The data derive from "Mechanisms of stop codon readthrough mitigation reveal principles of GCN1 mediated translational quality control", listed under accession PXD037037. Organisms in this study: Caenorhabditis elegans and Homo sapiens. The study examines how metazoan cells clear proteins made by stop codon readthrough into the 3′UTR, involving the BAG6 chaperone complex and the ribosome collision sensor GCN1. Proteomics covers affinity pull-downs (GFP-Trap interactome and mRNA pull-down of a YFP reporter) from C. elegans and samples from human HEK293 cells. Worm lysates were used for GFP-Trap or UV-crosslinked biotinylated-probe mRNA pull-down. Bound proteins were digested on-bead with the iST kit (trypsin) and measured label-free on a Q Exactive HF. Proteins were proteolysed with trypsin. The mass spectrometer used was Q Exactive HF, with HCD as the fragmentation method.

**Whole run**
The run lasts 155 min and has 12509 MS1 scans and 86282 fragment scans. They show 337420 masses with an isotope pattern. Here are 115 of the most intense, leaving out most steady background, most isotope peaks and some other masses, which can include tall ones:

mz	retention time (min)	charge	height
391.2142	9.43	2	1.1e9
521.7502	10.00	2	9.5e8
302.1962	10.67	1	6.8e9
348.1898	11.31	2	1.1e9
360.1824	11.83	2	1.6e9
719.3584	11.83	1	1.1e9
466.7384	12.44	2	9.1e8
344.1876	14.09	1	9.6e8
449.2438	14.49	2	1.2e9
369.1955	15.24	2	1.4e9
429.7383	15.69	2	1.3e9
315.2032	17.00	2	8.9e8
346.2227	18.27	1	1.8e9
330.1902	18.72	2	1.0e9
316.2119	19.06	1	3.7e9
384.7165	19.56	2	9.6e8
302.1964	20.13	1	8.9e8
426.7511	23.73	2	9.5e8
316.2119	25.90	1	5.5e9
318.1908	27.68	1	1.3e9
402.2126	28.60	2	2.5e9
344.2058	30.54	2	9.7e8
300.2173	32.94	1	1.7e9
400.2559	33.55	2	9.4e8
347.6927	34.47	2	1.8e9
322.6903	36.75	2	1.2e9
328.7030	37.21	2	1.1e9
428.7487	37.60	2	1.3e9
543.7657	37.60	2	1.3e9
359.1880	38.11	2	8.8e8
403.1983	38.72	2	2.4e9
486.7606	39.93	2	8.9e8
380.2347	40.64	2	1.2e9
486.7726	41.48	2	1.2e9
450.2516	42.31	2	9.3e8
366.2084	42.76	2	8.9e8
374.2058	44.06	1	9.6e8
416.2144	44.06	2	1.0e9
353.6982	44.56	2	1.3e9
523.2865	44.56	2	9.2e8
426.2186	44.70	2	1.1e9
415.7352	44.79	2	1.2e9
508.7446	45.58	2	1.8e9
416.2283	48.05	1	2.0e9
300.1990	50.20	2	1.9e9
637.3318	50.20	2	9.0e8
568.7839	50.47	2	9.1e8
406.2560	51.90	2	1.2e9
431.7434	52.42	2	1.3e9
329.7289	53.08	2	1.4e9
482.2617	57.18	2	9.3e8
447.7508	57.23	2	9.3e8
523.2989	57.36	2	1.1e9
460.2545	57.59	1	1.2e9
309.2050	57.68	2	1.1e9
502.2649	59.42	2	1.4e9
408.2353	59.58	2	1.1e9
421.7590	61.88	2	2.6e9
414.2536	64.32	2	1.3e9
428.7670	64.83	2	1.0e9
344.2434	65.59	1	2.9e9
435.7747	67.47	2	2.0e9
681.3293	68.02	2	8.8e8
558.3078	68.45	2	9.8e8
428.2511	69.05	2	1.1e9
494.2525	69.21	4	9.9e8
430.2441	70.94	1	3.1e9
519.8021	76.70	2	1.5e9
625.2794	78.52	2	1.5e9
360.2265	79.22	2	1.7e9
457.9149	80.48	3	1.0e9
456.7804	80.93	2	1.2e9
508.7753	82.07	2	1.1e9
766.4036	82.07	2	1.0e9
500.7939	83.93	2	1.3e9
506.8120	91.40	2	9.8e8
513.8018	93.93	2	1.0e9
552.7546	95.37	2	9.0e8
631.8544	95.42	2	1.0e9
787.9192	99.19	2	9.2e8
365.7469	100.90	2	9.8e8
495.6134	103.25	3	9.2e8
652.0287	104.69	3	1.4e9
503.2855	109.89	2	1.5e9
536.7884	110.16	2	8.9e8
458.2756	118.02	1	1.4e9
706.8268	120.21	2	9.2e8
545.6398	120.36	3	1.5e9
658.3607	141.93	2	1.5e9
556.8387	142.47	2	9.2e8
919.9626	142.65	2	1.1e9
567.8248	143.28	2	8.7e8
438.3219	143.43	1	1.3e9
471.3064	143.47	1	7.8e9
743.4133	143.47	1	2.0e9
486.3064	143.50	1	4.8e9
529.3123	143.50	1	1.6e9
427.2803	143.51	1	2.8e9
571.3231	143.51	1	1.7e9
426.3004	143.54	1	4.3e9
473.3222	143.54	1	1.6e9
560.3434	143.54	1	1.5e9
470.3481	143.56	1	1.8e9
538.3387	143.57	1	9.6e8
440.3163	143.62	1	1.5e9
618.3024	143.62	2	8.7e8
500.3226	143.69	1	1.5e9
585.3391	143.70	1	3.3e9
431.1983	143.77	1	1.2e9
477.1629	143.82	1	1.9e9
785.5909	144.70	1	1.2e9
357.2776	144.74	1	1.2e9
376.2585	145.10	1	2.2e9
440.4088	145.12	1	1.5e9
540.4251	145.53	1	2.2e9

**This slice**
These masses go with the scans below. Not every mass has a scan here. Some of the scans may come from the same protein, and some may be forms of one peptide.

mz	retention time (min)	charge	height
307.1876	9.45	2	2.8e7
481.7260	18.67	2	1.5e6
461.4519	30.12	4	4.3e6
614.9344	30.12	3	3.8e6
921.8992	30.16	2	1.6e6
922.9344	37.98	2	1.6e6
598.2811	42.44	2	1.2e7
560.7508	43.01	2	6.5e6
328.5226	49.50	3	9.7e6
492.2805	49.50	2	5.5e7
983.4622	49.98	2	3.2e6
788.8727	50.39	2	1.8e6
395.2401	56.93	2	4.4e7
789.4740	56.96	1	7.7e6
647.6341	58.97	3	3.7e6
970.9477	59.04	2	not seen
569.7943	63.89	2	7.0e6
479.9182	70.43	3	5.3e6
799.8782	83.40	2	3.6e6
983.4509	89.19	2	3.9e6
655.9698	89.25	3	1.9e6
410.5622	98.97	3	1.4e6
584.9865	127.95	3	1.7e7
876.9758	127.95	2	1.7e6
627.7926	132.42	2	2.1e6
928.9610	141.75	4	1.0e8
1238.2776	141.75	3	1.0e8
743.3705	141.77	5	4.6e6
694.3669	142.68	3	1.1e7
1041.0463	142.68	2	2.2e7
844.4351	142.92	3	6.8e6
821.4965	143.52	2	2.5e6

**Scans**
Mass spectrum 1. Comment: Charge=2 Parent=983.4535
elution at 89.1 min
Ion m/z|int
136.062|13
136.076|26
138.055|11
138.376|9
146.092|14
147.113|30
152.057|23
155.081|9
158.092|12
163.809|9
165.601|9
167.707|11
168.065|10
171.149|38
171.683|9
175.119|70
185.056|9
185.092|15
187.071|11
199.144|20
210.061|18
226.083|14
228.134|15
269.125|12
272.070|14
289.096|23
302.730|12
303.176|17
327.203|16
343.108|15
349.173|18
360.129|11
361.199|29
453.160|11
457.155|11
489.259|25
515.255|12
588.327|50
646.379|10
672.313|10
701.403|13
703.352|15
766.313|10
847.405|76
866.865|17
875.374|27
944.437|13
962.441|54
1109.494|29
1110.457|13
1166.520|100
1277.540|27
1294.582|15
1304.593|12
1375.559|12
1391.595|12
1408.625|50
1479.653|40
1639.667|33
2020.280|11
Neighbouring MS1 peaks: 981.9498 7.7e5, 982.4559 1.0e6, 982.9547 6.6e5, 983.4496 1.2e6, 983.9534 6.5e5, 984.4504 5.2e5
Call: VVQC(cam)ANQGFDGSDVQWR
Estimated confidence: very strong, 99%
Fragment assignments: 158.092 is y1-NH3 | 171.149 is a2 | 175.119 is y1 | 199.144 is b2 | 228.134 is int VQ | 289.096 is int QC(cam) | 327.203 is b3 | 361.199 is y2 | 489.259 is y3 | 588.327 is y4 | 672.313 is b6 | 703.352 is y5 | 847.405 is y7 | 875.374 is y15-H2O++ | 962.441 is y8 | 1109.494 is y9 | 1166.520 is y10 | 1294.582 is y11 | 1391.595 is y12-NH3 | 1408.625 is y12 | 1479.653 is y13

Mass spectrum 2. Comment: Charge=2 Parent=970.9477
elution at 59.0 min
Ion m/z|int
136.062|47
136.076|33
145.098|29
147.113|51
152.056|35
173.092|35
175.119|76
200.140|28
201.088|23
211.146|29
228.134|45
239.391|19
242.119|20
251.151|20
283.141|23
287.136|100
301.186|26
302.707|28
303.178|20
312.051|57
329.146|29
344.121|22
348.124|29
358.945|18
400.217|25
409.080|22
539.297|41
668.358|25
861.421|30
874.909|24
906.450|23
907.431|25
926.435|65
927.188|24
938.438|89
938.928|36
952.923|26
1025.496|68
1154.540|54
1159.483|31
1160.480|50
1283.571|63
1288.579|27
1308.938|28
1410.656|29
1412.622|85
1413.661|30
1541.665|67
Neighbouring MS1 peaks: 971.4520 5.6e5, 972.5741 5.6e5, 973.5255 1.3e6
Call: TANLEEEEVEEEHVQR
Estimated confidence: very strong, 99%
Fragment assignments: 145.098 is a2 | 173.092 is b2 | 175.119 is y1 | 200.140 is int NL-CO | 228.134 is int NL | 287.136 is b3 | 303.178 is y2 | 400.217 is b4 | 539.297 is y4 | 668.358 is y5 | 926.435 is y7 | 1025.496 is y8 | 1154.540 is y9 | 1283.571 is y10 | 1412.622 is y11 | 1541.665 is y12

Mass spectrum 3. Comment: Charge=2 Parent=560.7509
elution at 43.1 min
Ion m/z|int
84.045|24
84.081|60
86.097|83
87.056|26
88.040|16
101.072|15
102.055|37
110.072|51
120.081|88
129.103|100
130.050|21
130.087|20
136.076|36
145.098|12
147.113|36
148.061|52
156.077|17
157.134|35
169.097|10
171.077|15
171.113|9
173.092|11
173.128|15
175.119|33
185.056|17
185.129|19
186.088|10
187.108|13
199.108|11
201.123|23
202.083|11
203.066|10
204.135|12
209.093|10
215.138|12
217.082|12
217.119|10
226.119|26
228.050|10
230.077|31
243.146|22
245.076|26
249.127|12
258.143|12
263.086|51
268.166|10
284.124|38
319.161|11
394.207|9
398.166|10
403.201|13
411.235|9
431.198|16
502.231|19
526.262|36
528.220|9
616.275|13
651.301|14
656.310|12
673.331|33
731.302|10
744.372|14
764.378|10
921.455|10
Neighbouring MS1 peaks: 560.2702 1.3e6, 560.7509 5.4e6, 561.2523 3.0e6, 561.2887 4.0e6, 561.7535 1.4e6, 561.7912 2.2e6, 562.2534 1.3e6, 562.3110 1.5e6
Call: KNPADFANDE
Estimated confidence: very strong, 99%
Fragment assignments: 84.045 is immonium E-H2O | 84.081 is immonium K-NH3 | 87.056 is immonium N | 88.040 is immonium D | 102.055 is immonium E | 120.081 is immonium F | 130.050 is y1-H2O | 148.061 is y1 | 226.119 is b2-NH3 | 243.146 is b2 | 245.076 is y2-H2O | 263.086 is y2 | 284.124 is int PAD | 394.207 is b4-NH3 | 398.166 is int NPAD | 411.235 is b4 | 502.231 is int PADFA | 526.262 is b5 | 616.275 is int PADFAN | 656.310 is b6-NH3 | 673.331 is b6 | 744.372 is b7

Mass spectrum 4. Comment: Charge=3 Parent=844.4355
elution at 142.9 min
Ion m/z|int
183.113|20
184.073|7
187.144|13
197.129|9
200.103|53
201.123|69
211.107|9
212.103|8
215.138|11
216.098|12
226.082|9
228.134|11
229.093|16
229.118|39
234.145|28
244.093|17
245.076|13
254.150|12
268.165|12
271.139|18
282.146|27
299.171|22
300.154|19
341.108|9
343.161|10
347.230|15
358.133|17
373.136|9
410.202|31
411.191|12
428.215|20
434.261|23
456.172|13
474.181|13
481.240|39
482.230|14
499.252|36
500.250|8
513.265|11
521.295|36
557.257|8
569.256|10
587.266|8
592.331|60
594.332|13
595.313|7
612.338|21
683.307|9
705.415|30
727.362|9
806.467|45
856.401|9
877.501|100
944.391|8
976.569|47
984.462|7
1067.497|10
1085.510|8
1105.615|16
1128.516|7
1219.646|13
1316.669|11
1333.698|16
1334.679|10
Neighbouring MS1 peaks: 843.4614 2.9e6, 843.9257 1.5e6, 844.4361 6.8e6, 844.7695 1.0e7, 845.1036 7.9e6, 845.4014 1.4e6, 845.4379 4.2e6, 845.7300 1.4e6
Call: EVAQAIDEQTLNNEVATIASSLSK
Estimated confidence: very strong, 99%
Fragment assignments: 187.144 is int TL-CO | 197.129 is int TL-H2O | 200.103 is int AQ | 201.123 is a2 | 211.107 is b2-H2O | 215.138 is int TL | 216.098 is int NE-CO | 226.082 is int NE-H2O | 228.134 is int LN | 229.093 is int NN | 229.118 is b2 | 234.145 is y2 | 244.093 is int NE | 245.076 is int DE | 271.139 is int AQA | 282.146 is b3-H2O | 299.171 is int VAQ | 300.154 is b3 | 343.161 is int NEV | 347.230 is y3 | 373.136 is int DEQ | 410.202 is b4-H2O | 411.191 is b4-NH3 | 428.215 is b4 | 434.261 is y4 | 474.181 is int DEQT | 481.240 is b5-H2O | 482.230 is b5-NH3 | 499.252 is b5 | 521.295 is y5 | 592.331 is y6 | 594.332 is b6-H2O | 595.313 is b6-NH3 | 612.338 is b6 | 705.415 is y7 | 727.362 is b7 | 806.467 is y8 | 856.401 is b8 | 877.501 is y9 | 976.569 is y10 | 984.462 is b9 | 1067.497 is b10-H2O | 1085.510 is b10 | 1105.615 is y11 | 1219.646 is y12 | 1316.669 is y13-NH3 | 1333.698 is y13

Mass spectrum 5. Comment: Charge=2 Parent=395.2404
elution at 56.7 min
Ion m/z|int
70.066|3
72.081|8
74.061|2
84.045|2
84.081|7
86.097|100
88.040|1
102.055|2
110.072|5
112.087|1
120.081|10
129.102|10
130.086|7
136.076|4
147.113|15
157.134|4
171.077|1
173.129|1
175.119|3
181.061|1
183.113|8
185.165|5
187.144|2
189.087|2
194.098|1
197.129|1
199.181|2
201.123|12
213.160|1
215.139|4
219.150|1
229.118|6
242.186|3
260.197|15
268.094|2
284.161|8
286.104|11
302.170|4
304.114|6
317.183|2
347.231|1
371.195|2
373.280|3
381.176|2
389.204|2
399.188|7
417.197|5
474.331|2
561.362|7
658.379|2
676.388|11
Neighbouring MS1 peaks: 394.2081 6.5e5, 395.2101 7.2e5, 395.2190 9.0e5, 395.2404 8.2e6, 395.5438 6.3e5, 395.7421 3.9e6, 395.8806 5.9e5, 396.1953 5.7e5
Call: LDSTILK
Estimated confidence: strong, 95%
Fragment assignments: 74.061 is immonium T | 84.081 is immonium K-NH3 | 86.097 is immonium L/I | 88.040 is immonium D | 129.102 is y1-H2O | 130.086 is y1-NH3 | 147.113 is y1 | 171.077 is int ST-H2O | 187.144 is int TI-CO | 189.087 is int ST | 197.129 is int TI-H2O | 201.123 is a2 | 215.139 is int TI | 229.118 is b2 | 242.186 is y2-H2O | 260.197 is y2 | 284.161 is int STI-H2O | 286.104 is int DST-H2O | 302.170 is int STI | 304.114 is int DST | 373.280 is y3 | 389.204 is a4 | 399.188 is b4-H2O | 417.197 is b4 | 474.331 is y4 | 561.362 is y5 | 658.379 is y6-H2O | 676.388 is y6

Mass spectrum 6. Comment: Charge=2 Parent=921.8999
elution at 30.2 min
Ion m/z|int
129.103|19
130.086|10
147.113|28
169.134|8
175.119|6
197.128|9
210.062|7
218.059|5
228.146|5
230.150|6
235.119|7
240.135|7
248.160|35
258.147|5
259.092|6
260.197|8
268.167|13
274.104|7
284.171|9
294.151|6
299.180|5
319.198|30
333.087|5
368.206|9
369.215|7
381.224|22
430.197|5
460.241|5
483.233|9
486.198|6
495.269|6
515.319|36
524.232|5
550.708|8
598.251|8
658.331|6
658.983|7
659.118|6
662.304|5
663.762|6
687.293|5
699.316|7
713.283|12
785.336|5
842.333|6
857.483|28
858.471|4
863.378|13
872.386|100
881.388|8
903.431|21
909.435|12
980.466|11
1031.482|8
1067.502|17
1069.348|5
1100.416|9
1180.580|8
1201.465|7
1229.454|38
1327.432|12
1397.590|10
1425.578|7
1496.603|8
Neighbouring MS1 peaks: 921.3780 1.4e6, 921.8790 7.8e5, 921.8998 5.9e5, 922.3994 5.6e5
Call: GDTGN(deam)GC(cam)LSAGGHYNPHK
Estimated confidence: strong, 90%
Fragment assignments: 129.103 is y1-H2O | 130.086 is y1-NH3 | 147.113 is y1 | 274.104 is b3 | 284.171 is y2 | 333.087 is int N(deam)GC(cam) | 381.224 is y3 | 495.269 is y4 | 658.331 is y5 | 662.304 is y12-NH3++ | 699.316 is y13++ | 785.336 is y15++ | 909.435 is y8 | 980.466 is y9 | 1067.502 is y10 | 1180.580 is y11

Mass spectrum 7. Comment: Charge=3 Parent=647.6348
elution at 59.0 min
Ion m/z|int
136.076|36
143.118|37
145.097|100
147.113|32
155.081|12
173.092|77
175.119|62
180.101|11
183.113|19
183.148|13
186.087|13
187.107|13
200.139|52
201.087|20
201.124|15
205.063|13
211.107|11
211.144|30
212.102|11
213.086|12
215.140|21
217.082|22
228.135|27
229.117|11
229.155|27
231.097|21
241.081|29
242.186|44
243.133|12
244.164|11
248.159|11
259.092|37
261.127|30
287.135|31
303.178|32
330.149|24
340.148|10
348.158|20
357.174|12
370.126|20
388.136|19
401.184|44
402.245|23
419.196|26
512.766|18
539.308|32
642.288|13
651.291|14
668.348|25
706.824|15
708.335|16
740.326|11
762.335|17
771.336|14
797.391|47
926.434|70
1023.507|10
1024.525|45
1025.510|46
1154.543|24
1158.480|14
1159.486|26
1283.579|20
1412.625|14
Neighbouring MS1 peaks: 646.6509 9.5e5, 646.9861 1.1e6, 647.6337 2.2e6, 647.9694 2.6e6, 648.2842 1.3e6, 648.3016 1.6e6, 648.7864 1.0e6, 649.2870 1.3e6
The same neutral mass as scan 2, in a different charge state and at about the same time. Recurring here: that scan's y2, y4, y5, y7, y8, y9, y10 and y11.
Call: TANLEEEEVEEEHVQR
Estimated confidence: very strong, 99%
Fragment assignments: 145.097 is a2 | 155.081 is b2-H2O | 173.092 is b2 | 175.119 is y1 | 186.087 is int AN | 200.139 is int NL-CO | 201.124 is int EV-CO | 211.107 is int EV-H2O | 215.140 is int LE-CO | 228.135 is int NL | 229.117 is int EV | 231.097 is int EE-CO | 241.081 is int EE-H2O | 243.133 is int LE | 259.092 is int EE | 287.135 is b3 | 303.178 is y2 | 357.174 is int NLE | 370.126 is int EEE-H2O | 388.136 is int EEE | 402.245 is y3 | 539.308 is y4 | 642.288 is y10++ | 668.348 is y5 | 706.824 is y11++ | 762.335 is y12-H2O++ | 771.336 is y12++ | 797.391 is y6 | 926.434 is y7 | 1025.510 is y8 | 1154.543 is y9 | 1283.579 is y10 | 1412.625 is y11

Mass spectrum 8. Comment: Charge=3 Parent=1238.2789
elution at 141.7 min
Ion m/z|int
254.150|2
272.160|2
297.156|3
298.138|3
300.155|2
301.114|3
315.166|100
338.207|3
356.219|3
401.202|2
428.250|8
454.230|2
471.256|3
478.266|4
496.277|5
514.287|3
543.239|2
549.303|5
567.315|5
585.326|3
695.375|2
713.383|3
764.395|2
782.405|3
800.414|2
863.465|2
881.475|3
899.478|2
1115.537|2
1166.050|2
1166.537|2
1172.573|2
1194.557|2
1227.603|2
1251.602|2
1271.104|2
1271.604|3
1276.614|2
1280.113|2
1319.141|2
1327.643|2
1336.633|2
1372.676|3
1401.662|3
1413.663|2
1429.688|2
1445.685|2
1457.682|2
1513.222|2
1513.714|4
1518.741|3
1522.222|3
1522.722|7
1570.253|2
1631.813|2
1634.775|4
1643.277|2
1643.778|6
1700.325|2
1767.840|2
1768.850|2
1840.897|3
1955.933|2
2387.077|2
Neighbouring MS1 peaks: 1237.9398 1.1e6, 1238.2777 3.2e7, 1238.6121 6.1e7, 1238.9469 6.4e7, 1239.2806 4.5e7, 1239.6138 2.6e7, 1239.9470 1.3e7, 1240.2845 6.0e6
Call: EILGTAQSVGC(cam)TIDGQHPHDIIESIANGEIEIPAQ
Estimated confidence: strong, 90%
Fragment assignments: 254.150 is int LGT-H2O | 272.160 is int LGT | 297.156 is y3-H2O | 298.138 is y3-NH3 | 300.155 is int GEI | 301.114 is int DGQ | 315.166 is y3 | 338.207 is b3-H2O | 356.219 is b3 | 401.202 is int ESIA | 428.250 is y4 | 496.277 is b5-H2O | 514.287 is b5 | 567.315 is b6-H2O | 585.326 is b6 | 695.375 is b7-H2O | 713.383 is b7 | 782.405 is b8-H2O | 800.414 is b8 | 881.475 is b9-H2O | 899.478 is b9 | 1115.537 is b21++ | 1227.603 is b23-H2O++ | 1271.104 is b24-H2O++ | 1271.604 is b24-NH3++ | 1280.113 is b24++ | 1327.643 is b25-H2O++ | 1336.633 is b25++ | 1445.685 is b14 | 1457.682 is b28++ | 1513.222 is b29-H2O++ | 1513.714 is b29-NH3++ | 1522.222 is b29++ | 1522.722 is b29++ iso1 | 1570.253 is b30-NH3++ | 1634.775 is b31-NH3++ | 1643.277 is b31++ | 1643.778 is b31++ iso1 | 1767.840 is b17 | 1768.850 is b17 iso1

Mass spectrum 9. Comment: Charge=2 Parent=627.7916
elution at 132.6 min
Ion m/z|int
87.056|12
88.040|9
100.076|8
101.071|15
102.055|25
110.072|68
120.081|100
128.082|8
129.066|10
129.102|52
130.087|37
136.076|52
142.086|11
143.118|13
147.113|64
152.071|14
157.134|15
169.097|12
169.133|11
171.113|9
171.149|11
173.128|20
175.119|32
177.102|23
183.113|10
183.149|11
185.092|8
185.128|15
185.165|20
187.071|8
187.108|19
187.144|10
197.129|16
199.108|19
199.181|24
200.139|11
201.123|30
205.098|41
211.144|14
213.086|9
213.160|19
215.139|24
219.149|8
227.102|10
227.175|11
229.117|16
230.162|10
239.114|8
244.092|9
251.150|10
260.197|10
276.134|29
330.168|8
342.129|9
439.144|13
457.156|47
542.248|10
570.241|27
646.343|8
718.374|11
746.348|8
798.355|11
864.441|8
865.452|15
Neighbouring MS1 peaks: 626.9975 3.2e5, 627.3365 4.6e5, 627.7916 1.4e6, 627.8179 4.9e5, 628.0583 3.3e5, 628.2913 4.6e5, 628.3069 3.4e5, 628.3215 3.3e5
Call: unidentified

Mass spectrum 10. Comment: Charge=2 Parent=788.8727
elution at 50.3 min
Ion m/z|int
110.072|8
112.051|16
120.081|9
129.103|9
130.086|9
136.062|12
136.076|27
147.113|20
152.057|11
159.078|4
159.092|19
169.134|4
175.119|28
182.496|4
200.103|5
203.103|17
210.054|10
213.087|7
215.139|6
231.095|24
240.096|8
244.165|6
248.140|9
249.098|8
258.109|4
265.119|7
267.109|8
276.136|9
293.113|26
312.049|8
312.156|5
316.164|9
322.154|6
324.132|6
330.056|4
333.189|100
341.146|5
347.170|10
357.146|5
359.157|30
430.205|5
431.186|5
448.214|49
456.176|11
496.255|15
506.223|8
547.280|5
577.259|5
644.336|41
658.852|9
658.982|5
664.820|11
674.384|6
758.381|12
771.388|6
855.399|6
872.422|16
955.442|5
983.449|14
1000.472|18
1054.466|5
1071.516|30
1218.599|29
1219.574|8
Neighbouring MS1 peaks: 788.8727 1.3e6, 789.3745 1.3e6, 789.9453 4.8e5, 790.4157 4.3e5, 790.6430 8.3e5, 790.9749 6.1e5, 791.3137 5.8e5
Call: TEQFAQNNPVN(deam)GTR
Estimated confidence: very strong, 99%
Fragment assignments: 120.081 is immonium F | 159.078 is int GT | 175.119 is y1 | 200.103 is int AQ | 203.103 is a2 | 213.087 is b2-H2O | 231.095 is b2 | 240.096 is int EQ-H2O | 248.140 is int QF-CO | 258.109 is int EQ | 276.136 is int QF | 312.156 is int PVN(deam) | 316.164 is y3-NH3 | 333.189 is y3 | 341.146 is b3-H2O | 347.170 is int QFA | 359.157 is b3 | 430.205 is y4-H2O | 431.186 is y4-NH3 | 448.214 is y4 | 506.223 is b4 | 547.280 is y5 | 577.259 is b5 | 644.336 is y6 | 664.820 is y12-H2O++ | 758.381 is y7 | 855.399 is y8-NH3 | 872.422 is y8 | 983.449 is y9-NH3 | 1000.472 is y9 | 1071.516 is y10 | 1218.599 is y11

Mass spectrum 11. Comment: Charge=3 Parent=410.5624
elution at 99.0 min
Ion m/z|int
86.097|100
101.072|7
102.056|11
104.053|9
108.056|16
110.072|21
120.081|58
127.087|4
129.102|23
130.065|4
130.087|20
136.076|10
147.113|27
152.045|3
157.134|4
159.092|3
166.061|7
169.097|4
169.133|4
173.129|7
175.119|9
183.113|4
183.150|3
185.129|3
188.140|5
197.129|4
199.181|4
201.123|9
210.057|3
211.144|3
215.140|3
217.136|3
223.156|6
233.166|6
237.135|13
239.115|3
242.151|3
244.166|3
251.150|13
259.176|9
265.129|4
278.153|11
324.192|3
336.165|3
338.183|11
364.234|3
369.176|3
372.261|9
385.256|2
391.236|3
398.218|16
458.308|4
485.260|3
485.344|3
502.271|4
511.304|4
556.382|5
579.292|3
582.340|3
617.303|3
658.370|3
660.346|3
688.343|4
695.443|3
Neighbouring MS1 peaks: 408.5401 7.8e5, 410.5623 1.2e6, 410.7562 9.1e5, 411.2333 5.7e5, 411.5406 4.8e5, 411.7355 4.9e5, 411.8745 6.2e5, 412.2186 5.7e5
Call: FIHLAEQIMK
Estimated confidence: very strong, 99%
Fragment assignments: 86.097 is immonium L/I | 101.072 is immonium Q | 102.056 is immonium E | 104.053 is immonium M | 110.072 is immonium H | 120.081 is immonium F | 129.102 is y1-H2O | 130.087 is y1-NH3 | 147.113 is y1 | 157.134 is int LA-CO | 185.129 is int LA | 223.156 is int IH-CO | 233.166 is a2 | 242.151 is int QI | 251.150 is int IH | 278.153 is y2 | 364.234 is int IHL | 391.236 is y3 | 398.218 is b3 | 485.260 is y8++ | 502.271 is y4-NH3 | 511.304 is b4 | 582.340 is b5

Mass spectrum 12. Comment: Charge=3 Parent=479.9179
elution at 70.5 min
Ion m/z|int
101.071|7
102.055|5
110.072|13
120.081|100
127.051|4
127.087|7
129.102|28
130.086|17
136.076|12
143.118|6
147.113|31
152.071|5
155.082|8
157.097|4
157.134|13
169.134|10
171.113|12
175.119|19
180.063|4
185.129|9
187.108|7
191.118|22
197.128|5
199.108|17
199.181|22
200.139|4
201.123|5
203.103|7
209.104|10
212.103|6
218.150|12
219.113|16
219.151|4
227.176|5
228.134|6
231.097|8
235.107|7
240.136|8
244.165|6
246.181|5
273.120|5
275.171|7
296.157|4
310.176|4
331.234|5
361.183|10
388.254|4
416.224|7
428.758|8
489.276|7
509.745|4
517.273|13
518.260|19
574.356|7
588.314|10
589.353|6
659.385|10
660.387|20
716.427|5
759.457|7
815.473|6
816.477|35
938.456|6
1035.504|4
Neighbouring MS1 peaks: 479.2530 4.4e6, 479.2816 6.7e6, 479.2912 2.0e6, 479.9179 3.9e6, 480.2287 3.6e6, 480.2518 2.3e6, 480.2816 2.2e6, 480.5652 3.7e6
Call: FALAPNEQK(cm)AYK
Estimated confidence: very weak, 35%
Fragment assignments: 101.071 is immonium Q | 102.055 is immonium E | 120.081 is immonium F | 129.102 is y1-H2O | 130.086 is y1-NH3 | 136.076 is immonium Y | 147.113 is y1 | 191.118 is a2 | 219.113 is b2 | 310.176 is y2 | 509.745 is y8-NH3++ | 518.260 is y8++ | 938.456 is y7 | 1035.504 is y8

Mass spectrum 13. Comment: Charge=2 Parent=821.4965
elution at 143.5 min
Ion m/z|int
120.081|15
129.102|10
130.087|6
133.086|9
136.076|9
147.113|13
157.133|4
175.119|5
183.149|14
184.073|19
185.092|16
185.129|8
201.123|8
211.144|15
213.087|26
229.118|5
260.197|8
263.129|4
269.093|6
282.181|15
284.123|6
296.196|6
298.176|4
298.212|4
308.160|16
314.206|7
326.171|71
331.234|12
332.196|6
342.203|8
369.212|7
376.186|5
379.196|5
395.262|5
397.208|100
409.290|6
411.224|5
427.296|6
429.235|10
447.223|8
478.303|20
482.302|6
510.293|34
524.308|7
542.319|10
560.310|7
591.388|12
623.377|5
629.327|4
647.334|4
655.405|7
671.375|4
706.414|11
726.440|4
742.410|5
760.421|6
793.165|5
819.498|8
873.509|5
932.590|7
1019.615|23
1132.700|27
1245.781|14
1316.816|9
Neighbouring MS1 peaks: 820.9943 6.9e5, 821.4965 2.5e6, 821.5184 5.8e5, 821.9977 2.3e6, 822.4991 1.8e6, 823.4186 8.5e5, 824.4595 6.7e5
Call: DPLAIISLIDIFALK
Estimated confidence: very strong, 99%
Fragment assignments: 120.081 is immonium F | 129.102 is y1-H2O | 130.087 is y1-NH3 | 147.113 is y1 | 157.133 is int LA-CO | 183.149 is int PL-CO | 185.092 is a2 | 185.129 is int LA | 201.123 is int IS | 211.144 is int PL | 213.087 is b2 | 229.118 is int ID | 260.197 is y2 | 282.181 is int PLA | 298.176 is a3 | 298.212 is int LAI | 308.160 is b3-H2O | 314.206 is y3-NH3 | 326.171 is b3 | 331.234 is y3 | 332.196 is int IFA | 342.203 is int LID | 369.212 is a4 | 376.186 is int DIF | 379.196 is b4-H2O | 397.208 is b4 | 429.235 is int SLID | 447.223 is int DIFA | 478.303 is y4 | 510.293 is b5 | 591.388 is y5 | 623.377 is b6 | 706.414 is y6 | 819.498 is y7 | 932.590 is y8 | 1019.615 is y9 | 1132.700 is y10 | 1245.781 is y11 | 1316.816 is y12

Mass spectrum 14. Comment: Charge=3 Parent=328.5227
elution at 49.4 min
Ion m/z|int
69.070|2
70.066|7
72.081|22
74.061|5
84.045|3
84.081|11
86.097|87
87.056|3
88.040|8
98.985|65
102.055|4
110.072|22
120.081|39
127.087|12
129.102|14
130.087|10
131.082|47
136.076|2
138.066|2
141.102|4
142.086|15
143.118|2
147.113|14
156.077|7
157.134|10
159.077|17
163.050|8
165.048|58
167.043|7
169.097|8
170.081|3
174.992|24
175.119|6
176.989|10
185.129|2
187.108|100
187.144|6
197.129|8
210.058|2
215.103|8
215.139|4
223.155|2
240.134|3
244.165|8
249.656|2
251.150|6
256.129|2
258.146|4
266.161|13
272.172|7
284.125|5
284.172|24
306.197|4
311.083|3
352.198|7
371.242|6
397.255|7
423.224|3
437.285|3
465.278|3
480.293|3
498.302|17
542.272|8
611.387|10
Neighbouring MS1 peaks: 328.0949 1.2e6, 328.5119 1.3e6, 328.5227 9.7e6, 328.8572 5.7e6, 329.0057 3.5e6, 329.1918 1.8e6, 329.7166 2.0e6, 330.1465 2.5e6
Call: DVSAITLHK
Estimated confidence: very strong, 99%
Fragment assignments: 72.081 is immonium V | 74.061 is y1++ | 84.081 is immonium K-NH3 | 86.097 is immonium L/I | 88.040 is a1 | 110.072 is immonium H | 129.102 is y1-H2O | 130.087 is y1-NH3 | 131.082 is int SA-CO | 147.113 is y1 | 157.134 is int AI-CO | 159.077 is int SA | 185.129 is int AI | 187.108 is a2 | 187.144 is int IT-CO | 197.129 is int IT-H2O | 215.103 is b2 | 215.139 is int IT | 223.155 is int LH-CO | 240.134 is int VSA-H2O | 249.656 is y4++ | 251.150 is int LH | 258.146 is int VSA | 266.161 is y2-H2O | 284.125 is b3-H2O | 284.172 is y2 | 306.197 is y5++ | 352.198 is int TLH | 397.255 is y3 | 465.278 is int ITLH | 480.293 is y4-H2O | 498.302 is y4 | 611.387 is y5

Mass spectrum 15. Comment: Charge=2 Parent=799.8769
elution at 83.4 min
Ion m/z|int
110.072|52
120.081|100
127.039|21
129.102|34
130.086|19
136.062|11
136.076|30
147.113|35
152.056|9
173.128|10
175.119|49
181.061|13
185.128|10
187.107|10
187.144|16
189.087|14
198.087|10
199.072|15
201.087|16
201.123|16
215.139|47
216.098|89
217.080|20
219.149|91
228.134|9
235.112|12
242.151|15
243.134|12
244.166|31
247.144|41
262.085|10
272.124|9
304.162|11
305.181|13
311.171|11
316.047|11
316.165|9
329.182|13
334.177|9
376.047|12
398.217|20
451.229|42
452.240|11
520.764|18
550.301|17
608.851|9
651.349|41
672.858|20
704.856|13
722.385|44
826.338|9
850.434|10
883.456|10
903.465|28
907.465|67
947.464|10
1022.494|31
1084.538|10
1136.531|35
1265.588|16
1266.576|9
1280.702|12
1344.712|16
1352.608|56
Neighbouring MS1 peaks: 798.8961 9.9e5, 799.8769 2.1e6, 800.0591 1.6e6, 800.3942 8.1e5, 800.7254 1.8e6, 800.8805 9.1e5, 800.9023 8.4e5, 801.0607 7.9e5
Call: VFSENDGQATVFER
Estimated confidence: very strong, 99%
Fragment assignments: 120.081 is immonium F | 173.128 is int TV-CO | 175.119 is y1 | 189.087 is int SE-CO | 199.072 is int SE-H2O | 201.123 is int TV | 217.080 is int SE | 219.149 is a2 | 247.144 is b2 | 304.162 is y2 | 316.165 is b3-H2O | 334.177 is b3 | 451.229 is y3 | 550.301 is y4 | 651.349 is y5 | 722.385 is y6 | 850.434 is y7 | 907.465 is y8 | 1022.494 is y9 | 1136.531 is y10 | 1265.588 is y11 | 1352.608 is y12

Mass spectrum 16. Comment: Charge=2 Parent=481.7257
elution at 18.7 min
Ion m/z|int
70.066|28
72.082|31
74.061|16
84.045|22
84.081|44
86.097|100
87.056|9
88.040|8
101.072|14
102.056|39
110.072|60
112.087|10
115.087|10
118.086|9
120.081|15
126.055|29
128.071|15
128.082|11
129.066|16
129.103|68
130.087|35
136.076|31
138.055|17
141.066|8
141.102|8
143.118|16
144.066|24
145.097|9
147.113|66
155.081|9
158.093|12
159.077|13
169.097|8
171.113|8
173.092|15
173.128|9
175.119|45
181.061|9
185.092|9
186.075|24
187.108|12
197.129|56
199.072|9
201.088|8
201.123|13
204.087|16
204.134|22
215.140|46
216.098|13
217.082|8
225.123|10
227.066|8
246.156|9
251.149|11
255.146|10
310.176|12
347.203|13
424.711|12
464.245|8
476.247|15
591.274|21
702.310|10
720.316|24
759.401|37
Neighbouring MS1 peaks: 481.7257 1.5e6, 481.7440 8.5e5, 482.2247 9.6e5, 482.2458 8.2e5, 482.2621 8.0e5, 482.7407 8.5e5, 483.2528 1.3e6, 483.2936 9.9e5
Call: EIEDETAR
Estimated confidence: very strong, 99%
Fragment assignments: 74.061 is immonium T | 84.045 is immonium E-H2O | 86.097 is immonium L/I | 88.040 is immonium D | 102.056 is a1 | 112.087 is immonium R-NH3 | 158.093 is y1-NH3 | 175.119 is y1 | 215.140 is a2 | 225.123 is b2-H2O | 246.156 is y2 | 347.203 is y3 | 476.247 is y4 | 591.274 is y5 | 702.310 is y6-H2O | 720.316 is y6

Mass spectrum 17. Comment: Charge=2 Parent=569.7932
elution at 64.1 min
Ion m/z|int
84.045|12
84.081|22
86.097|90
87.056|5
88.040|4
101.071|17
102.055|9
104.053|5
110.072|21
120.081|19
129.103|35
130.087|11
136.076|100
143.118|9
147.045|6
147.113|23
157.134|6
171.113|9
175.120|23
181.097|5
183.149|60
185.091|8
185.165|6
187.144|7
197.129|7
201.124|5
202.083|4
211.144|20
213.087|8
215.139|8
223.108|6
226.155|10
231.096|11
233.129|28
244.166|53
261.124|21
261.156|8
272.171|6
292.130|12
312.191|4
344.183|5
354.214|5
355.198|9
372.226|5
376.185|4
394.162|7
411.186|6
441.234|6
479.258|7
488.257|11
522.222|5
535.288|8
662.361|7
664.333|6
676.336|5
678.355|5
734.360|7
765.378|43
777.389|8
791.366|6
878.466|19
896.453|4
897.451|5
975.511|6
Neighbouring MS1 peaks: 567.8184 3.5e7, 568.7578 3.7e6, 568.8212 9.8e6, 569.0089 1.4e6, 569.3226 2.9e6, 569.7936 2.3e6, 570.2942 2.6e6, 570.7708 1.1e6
Call: YPITEYQPK
Estimated confidence: very strong, 99%
Fragment assignments: 84.045 is immonium E-H2O | 84.081 is immonium K-NH3 | 86.097 is immonium L/I | 101.071 is immonium Q | 102.055 is immonium E | 129.103 is y1-H2O | 130.087 is y1-NH3 | 136.076 is immonium Y | 147.113 is y1 | 183.149 is int PI-CO | 187.144 is int IT-CO | 197.129 is int IT-H2O | 211.144 is int PI | 213.087 is int TE-H2O | 215.139 is int IT | 226.155 is y2-H2O | 231.096 is int TE | 233.129 is a2 | 244.166 is y2 | 261.124 is b2 | 292.130 is int YQ | 312.191 is int PIT | 344.183 is int ITE | 354.214 is y3-H2O | 355.198 is y3-NH3 | 372.226 is y3 | 394.162 is int TEY | 441.234 is int PITE | 479.258 is y8-H2O++ | 488.257 is y8++ | 522.222 is int TEYQ | 535.288 is y4 | 664.333 is y5 | 765.378 is y6 | 878.466 is y7 | 975.511 is y8

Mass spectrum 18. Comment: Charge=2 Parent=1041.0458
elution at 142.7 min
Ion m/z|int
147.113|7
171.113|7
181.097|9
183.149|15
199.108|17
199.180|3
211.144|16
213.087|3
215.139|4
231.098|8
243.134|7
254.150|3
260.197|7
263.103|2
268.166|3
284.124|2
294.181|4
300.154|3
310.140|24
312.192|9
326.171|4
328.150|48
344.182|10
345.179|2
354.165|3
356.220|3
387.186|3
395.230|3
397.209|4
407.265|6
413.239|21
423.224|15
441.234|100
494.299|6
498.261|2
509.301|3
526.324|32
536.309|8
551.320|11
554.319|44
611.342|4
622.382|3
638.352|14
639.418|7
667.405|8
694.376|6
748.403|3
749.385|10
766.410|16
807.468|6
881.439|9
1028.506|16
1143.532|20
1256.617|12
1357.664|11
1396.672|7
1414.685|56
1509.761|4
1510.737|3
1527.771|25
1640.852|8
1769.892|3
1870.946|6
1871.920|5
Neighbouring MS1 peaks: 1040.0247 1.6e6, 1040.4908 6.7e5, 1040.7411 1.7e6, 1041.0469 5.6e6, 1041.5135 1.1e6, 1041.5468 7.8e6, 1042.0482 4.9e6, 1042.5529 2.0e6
Call: IPTELIGTIDFDQSGSFLK
Estimated confidence: very strong, 99%
Fragment assignments: 147.113 is y1 | 171.113 is int IG | 181.097 is int PT-H2O | 183.149 is a2 | 199.108 is int PT | 211.144 is b2 | 213.087 is int TE-H2O | 215.139 is int TI | 231.098 is int TE | 243.134 is int EL | 260.197 is y2 | 263.103 is int DF | 294.181 is b3-H2O | 310.140 is int PTE-H2O | 312.192 is b3 | 326.171 is int TEL-H2O | 328.150 is int PTE | 344.182 is int TEL | 356.220 is int ELI | 387.186 is int GTID | 407.265 is y3 | 413.239 is a4 | 423.224 is b4-H2O | 441.234 is b4 | 494.299 is y4 | 526.324 is a5 | 536.309 is b5-H2O | 551.320 is y5 | 554.319 is b5 | 611.342 is int PTELIG | 638.352 is y6 | 667.405 is b6 | 748.403 is y7-H2O | 749.385 is y7-NH3 | 766.410 is y7 | 807.468 is b8-H2O | 881.439 is y8 | 1028.506 is y9 | 1143.532 is y10 | 1256.617 is y11 | 1357.664 is y12 | 1396.672 is y13-H2O | 1414.685 is y13 | 1509.761 is y14-H2O | 1510.737 is y14-NH3 | 1527.771 is y14 | 1640.852 is y15 | 1769.892 is y16 | 1870.946 is y17

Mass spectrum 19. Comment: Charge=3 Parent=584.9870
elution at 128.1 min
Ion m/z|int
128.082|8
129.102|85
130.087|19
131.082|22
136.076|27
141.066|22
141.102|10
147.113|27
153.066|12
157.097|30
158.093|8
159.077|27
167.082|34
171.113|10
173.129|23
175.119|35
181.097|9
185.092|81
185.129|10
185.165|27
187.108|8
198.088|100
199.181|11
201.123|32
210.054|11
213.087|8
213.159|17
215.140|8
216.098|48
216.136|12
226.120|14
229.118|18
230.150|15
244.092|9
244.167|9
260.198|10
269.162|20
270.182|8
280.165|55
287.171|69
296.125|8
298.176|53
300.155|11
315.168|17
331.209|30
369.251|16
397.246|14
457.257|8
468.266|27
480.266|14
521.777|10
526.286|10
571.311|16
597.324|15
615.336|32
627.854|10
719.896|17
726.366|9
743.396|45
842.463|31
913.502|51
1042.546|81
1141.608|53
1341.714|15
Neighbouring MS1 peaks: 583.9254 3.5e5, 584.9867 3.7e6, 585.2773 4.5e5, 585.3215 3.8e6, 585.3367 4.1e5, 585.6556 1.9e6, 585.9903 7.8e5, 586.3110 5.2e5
Call: ASGVPSIVEAVQFHGVR
Estimated confidence: very strong, 99%
Fragment assignments: 129.102 is int GV-CO | 131.082 is a2 | 141.066 is b2-H2O | 157.097 is int GV | 158.093 is y1-NH3 | 159.077 is b2 | 167.082 is int PS-H2O | 171.113 is int AV | 173.129 is int SI-CO | 175.119 is y1 | 185.092 is int PS | 185.165 is int IV-CO | 198.088 is b3-H2O | 201.123 is int SI | 213.159 is int IV | 216.098 is b3 | 229.118 is int VE | 280.165 is int PSI-H2O | 287.171 is a4 | 298.176 is int PSI | 300.155 is int VEA | 315.168 is b4 | 331.209 is y3 | 397.246 is int VPSI | 457.257 is y8++ | 468.266 is y4 | 521.777 is y9++ | 526.286 is int PSIVE | 571.311 is y10++ | 597.324 is int PSIVEA | 615.336 is y5 | 627.854 is y11++ | 719.896 is y13++ | 726.366 is y6-NH3 | 743.396 is y6 | 842.463 is y7 | 913.502 is y8 | 1042.546 is y9 | 1141.608 is y10 | 1341.714 is y12

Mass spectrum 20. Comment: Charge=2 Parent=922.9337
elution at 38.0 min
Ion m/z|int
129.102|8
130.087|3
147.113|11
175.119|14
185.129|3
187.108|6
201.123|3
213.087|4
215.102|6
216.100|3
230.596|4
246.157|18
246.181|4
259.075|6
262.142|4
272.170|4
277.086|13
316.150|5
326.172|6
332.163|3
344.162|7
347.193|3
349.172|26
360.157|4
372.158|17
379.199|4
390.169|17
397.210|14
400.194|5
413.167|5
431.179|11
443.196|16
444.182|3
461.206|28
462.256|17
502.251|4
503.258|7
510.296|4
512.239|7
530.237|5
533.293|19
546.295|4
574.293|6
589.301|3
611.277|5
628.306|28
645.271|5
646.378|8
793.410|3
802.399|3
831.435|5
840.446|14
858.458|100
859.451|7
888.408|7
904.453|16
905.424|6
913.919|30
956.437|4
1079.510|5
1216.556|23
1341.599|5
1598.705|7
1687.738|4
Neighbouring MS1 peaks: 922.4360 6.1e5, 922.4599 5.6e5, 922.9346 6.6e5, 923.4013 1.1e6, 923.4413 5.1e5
Call: RNELDAQEAQGEAGEAR as its M+1 isotope
Estimated confidence: strong, 90%
Fragment assignments: 175.119 is y1 | 246.157 is y2 | 400.194 is b3 | 503.258 is y5 | 611.277 is b5-NH3 | 628.306 is b5 | 888.408 is y9 | 913.919 is parent-NH3++ | 956.437 is b8 | 1216.556 is y12 | 1341.599 is b12 | 1598.705 is b15 | 1687.738 is y16

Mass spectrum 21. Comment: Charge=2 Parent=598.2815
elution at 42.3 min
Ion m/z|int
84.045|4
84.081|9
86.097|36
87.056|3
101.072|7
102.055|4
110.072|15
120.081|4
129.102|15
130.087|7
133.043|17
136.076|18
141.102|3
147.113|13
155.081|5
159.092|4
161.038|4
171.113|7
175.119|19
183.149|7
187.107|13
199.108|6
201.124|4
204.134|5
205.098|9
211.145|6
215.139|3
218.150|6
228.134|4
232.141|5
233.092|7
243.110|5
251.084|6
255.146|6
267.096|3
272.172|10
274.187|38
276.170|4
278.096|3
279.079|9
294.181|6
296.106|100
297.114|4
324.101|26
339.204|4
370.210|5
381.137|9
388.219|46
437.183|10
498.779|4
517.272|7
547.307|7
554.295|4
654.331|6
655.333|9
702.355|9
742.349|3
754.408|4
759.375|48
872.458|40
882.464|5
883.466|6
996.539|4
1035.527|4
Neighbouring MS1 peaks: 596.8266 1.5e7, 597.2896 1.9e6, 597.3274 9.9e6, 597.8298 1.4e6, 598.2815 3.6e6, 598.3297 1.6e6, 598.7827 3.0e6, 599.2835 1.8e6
Call: C(cam)YLGGQQDVR
Estimated confidence: very strong, 99%
Fragment assignments: 84.045 is immonium Q-NH3 | 86.097 is immonium L/I | 101.072 is immonium Q | 133.043 is a1 | 136.076 is immonium Y | 171.113 is int LG | 175.119 is y1 | 228.134 is int LGG | 243.110 is int GGQ | 274.187 is y2 | 296.106 is a2 | 324.101 is b2 | 437.183 is b3 | 517.272 is y4 | 702.355 is y6 | 742.349 is y7-NH3 | 759.375 is y7 | 872.458 is y8 | 1035.527 is y9

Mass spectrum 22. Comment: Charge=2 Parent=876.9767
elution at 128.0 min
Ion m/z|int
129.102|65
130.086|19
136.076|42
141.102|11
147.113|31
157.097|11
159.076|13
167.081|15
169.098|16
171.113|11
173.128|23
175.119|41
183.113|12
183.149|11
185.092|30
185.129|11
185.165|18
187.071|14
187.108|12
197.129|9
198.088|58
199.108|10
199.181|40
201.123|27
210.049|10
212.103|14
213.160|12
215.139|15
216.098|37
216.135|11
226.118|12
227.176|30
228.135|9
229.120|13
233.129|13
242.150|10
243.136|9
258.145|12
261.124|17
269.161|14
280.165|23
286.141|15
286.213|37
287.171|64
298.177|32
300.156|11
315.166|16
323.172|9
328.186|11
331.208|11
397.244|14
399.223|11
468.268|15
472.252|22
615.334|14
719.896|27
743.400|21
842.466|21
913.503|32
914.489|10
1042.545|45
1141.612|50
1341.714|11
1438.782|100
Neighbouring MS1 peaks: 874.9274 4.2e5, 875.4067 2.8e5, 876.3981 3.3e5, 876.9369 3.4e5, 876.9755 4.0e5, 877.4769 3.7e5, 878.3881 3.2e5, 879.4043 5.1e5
The same neutral mass as scan 19, at another charge and at about the same time. Shared peaks include that scan's y5, y6, y7, y8, y9, y10, y12 and y13++.
Call: ASGVPSIVEAVQFHGVR
Estimated confidence: very strong, 99%
Fragment assignments: 159.076 is b2 | 175.119 is y1 | 198.088 is b3-H2O | 216.098 is b3 | 280.165 is int PSI-H2O | 287.171 is a4 | 298.177 is int PSI | 300.156 is int VEA | 315.166 is b4 | 331.208 is y3 | 397.244 is int VPSI | 399.223 is int VEAV | 468.268 is y4 | 615.334 is y5 | 719.896 is y13++ | 743.400 is y6 | 842.466 is y7 | 913.503 is y8 | 1042.545 is y9 | 1141.612 is y10 | 1341.714 is y12 | 1438.782 is y13

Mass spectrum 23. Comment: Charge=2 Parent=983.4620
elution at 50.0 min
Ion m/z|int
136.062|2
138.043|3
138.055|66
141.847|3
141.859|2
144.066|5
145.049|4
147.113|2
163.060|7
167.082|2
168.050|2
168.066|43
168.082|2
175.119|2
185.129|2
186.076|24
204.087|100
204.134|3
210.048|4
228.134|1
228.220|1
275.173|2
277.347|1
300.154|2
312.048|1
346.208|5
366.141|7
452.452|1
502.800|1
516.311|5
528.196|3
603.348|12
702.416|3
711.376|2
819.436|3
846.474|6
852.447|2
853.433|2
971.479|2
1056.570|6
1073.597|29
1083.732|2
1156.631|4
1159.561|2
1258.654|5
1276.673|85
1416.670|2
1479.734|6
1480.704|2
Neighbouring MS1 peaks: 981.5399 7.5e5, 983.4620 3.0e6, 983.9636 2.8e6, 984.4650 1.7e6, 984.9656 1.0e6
Call: LN(HexNAc2Hex3)GSVSGLAAGK
Estimated confidence: strong, 90%
Fragment assignments: 138.055 is ox HexNAc fragment | 144.066 is ox HexNAc fragment | 147.113 is y1 | 168.066 is ox HexNAc-2H2O | 185.129 is int LA | 186.076 is ox HexNAc-H2O | 204.087 is ox HexNAc | 204.134 is y2 | 228.134 is b2 | 275.173 is y3 | 346.208 is y4 | 366.141 is ox HexHexNAc | 516.311 is y6 | 528.196 is ox Hex2HexNAc | 603.348 is y7 | 702.416 is y8 | 711.376 is b8-NH3 | 846.474 is y10 | 852.447 is b10-H2O | 853.433 is b10-NH3 | 1073.597 is Y0 | 1276.673 is Y1 | 1479.734 is Y2

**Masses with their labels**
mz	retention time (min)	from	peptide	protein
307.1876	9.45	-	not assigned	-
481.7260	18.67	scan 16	EIEDETAR	ndc-80
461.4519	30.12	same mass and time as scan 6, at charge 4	GDTGN(deam)GC(cam)LSAGGHYNPHK	sod-4
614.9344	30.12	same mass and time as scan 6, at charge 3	GDTGN(deam)GC(cam)LSAGGHYNPHK	sod-4
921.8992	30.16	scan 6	GDTGN(deam)GC(cam)LSAGGHYNPHK	sod-4
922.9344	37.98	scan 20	RNELDAQEAQGEAGEAR as its M+1 isotope	Nulp1-pending protein (P90919)
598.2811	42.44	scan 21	C(cam)YLGGQQDVR	gop-3
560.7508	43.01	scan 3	KNPADFANDE	Cytochrome b-c1 complex subunit 8 (O45525) (or a close relative)
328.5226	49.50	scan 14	DVSAITLHK	Store-operated calcium entry-associated regulatory factor (Q22254)
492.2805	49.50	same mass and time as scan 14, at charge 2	DVSAITLHK	Store-operated calcium entry-associated regulatory factor (Q22254)
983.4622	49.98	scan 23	LN(HexNAc2Hex3)GSVSGLAAGK	sod-4
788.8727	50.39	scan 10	TEQFAQNNPVN(deam)GTR	AD domain-containing protein (A0A486WUL5)
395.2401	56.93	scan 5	LDSTILK	Flo11 domain-containing protein (Q8I116)
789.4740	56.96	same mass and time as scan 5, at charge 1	LDSTILK	Flo11 domain-containing protein (Q8I116)
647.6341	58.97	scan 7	TANLEEEEVEEEHVQR	Nulp1-pending protein (P90919)
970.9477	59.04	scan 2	TANLEEEEVEEEHVQR	Nulp1-pending protein (P90919)
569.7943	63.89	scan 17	YPITEYQPK	pah-1
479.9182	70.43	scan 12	FALAPNEQK(cm)AYK (only a guess)	Cytochrome b-c1 complex subunit 8 (O45525), if the peptide is right
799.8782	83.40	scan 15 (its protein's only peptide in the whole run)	VFSENDGQATVFER	zen-4 (rests on one peptide)
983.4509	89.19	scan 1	VVQC(cam)ANQGFDGSDVQWR	Store-operated calcium entry-associated regulatory factor (Q22254)
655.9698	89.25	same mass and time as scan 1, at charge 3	VVQC(cam)ANQGFDGSDVQWR	Store-operated calcium entry-associated regulatory factor (Q22254)
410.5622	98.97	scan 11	FIHLAEQIMK	ndc-80
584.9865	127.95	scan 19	ASGVPSIVEAVQFHGVR	gop-3
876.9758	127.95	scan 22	ASGVPSIVEAVQFHGVR	gop-3
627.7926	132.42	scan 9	not assigned	-
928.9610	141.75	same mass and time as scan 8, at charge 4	EILGTAQSVGC(cam)TIDGQHPHDIIESIANGEIEIPAQ	rpl-12
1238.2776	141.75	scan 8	EILGTAQSVGC(cam)TIDGQHPHDIIESIANGEIEIPAQ	rpl-12
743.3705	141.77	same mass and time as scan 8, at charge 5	EILGTAQSVGC(cam)TIDGQHPHDIIESIANGEIEIPAQ	rpl-12
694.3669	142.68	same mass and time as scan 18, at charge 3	IPTELIGTIDFDQSGSFLK	sod-4
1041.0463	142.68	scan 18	IPTELIGTIDFDQSGSFLK	sod-4
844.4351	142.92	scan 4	EVAQAIDEQTLNNEVATIASSLSK	Flo11 domain-containing protein (Q8I116)
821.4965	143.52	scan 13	DPLAIISLIDIFALK	Nulp1-pending protein (P90919)

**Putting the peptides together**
- Scans 1 and 14: 2 peptides of Store-operated calcium entry-associated regulatory factor (CELE_T06D8.9, Q22254). These scans cover residues 35-43 and 73-89 of its 316 residues.
- Scans 2, 7, 13 and 20: 3 peptides of Nulp1-pending protein (CELE_K07A12.1, P90919). These scans cover residues 18-33, 329-343 and 602-618 of its 647 residues.
- Scans 4 and 5: 2 peptides of Flo11 domain-containing protein (CELE_M28.10, Q8I116). These scans cover residues 38-68 of its 250 residues.
- Scans 6, 18 and 23: 3 peptides of Extracellular superoxide dismutase [Cu-Zn] (sod-4, P34461). These scans cover residues 36-66 and 75-92 of its 221 residues.
- Scans 11 and 16: 2 peptides of Kinetochore protein ndc-80 (ndc-80, Q17635). These scans cover residues 393-402 and 531-538 of its 590 residues.
- Scans 19, 21 and 22: 2 peptides of SAM50-like protein gop-3 (gop-3, P46576). These scans cover residues 16-32 and 313-322 of its 434 residues.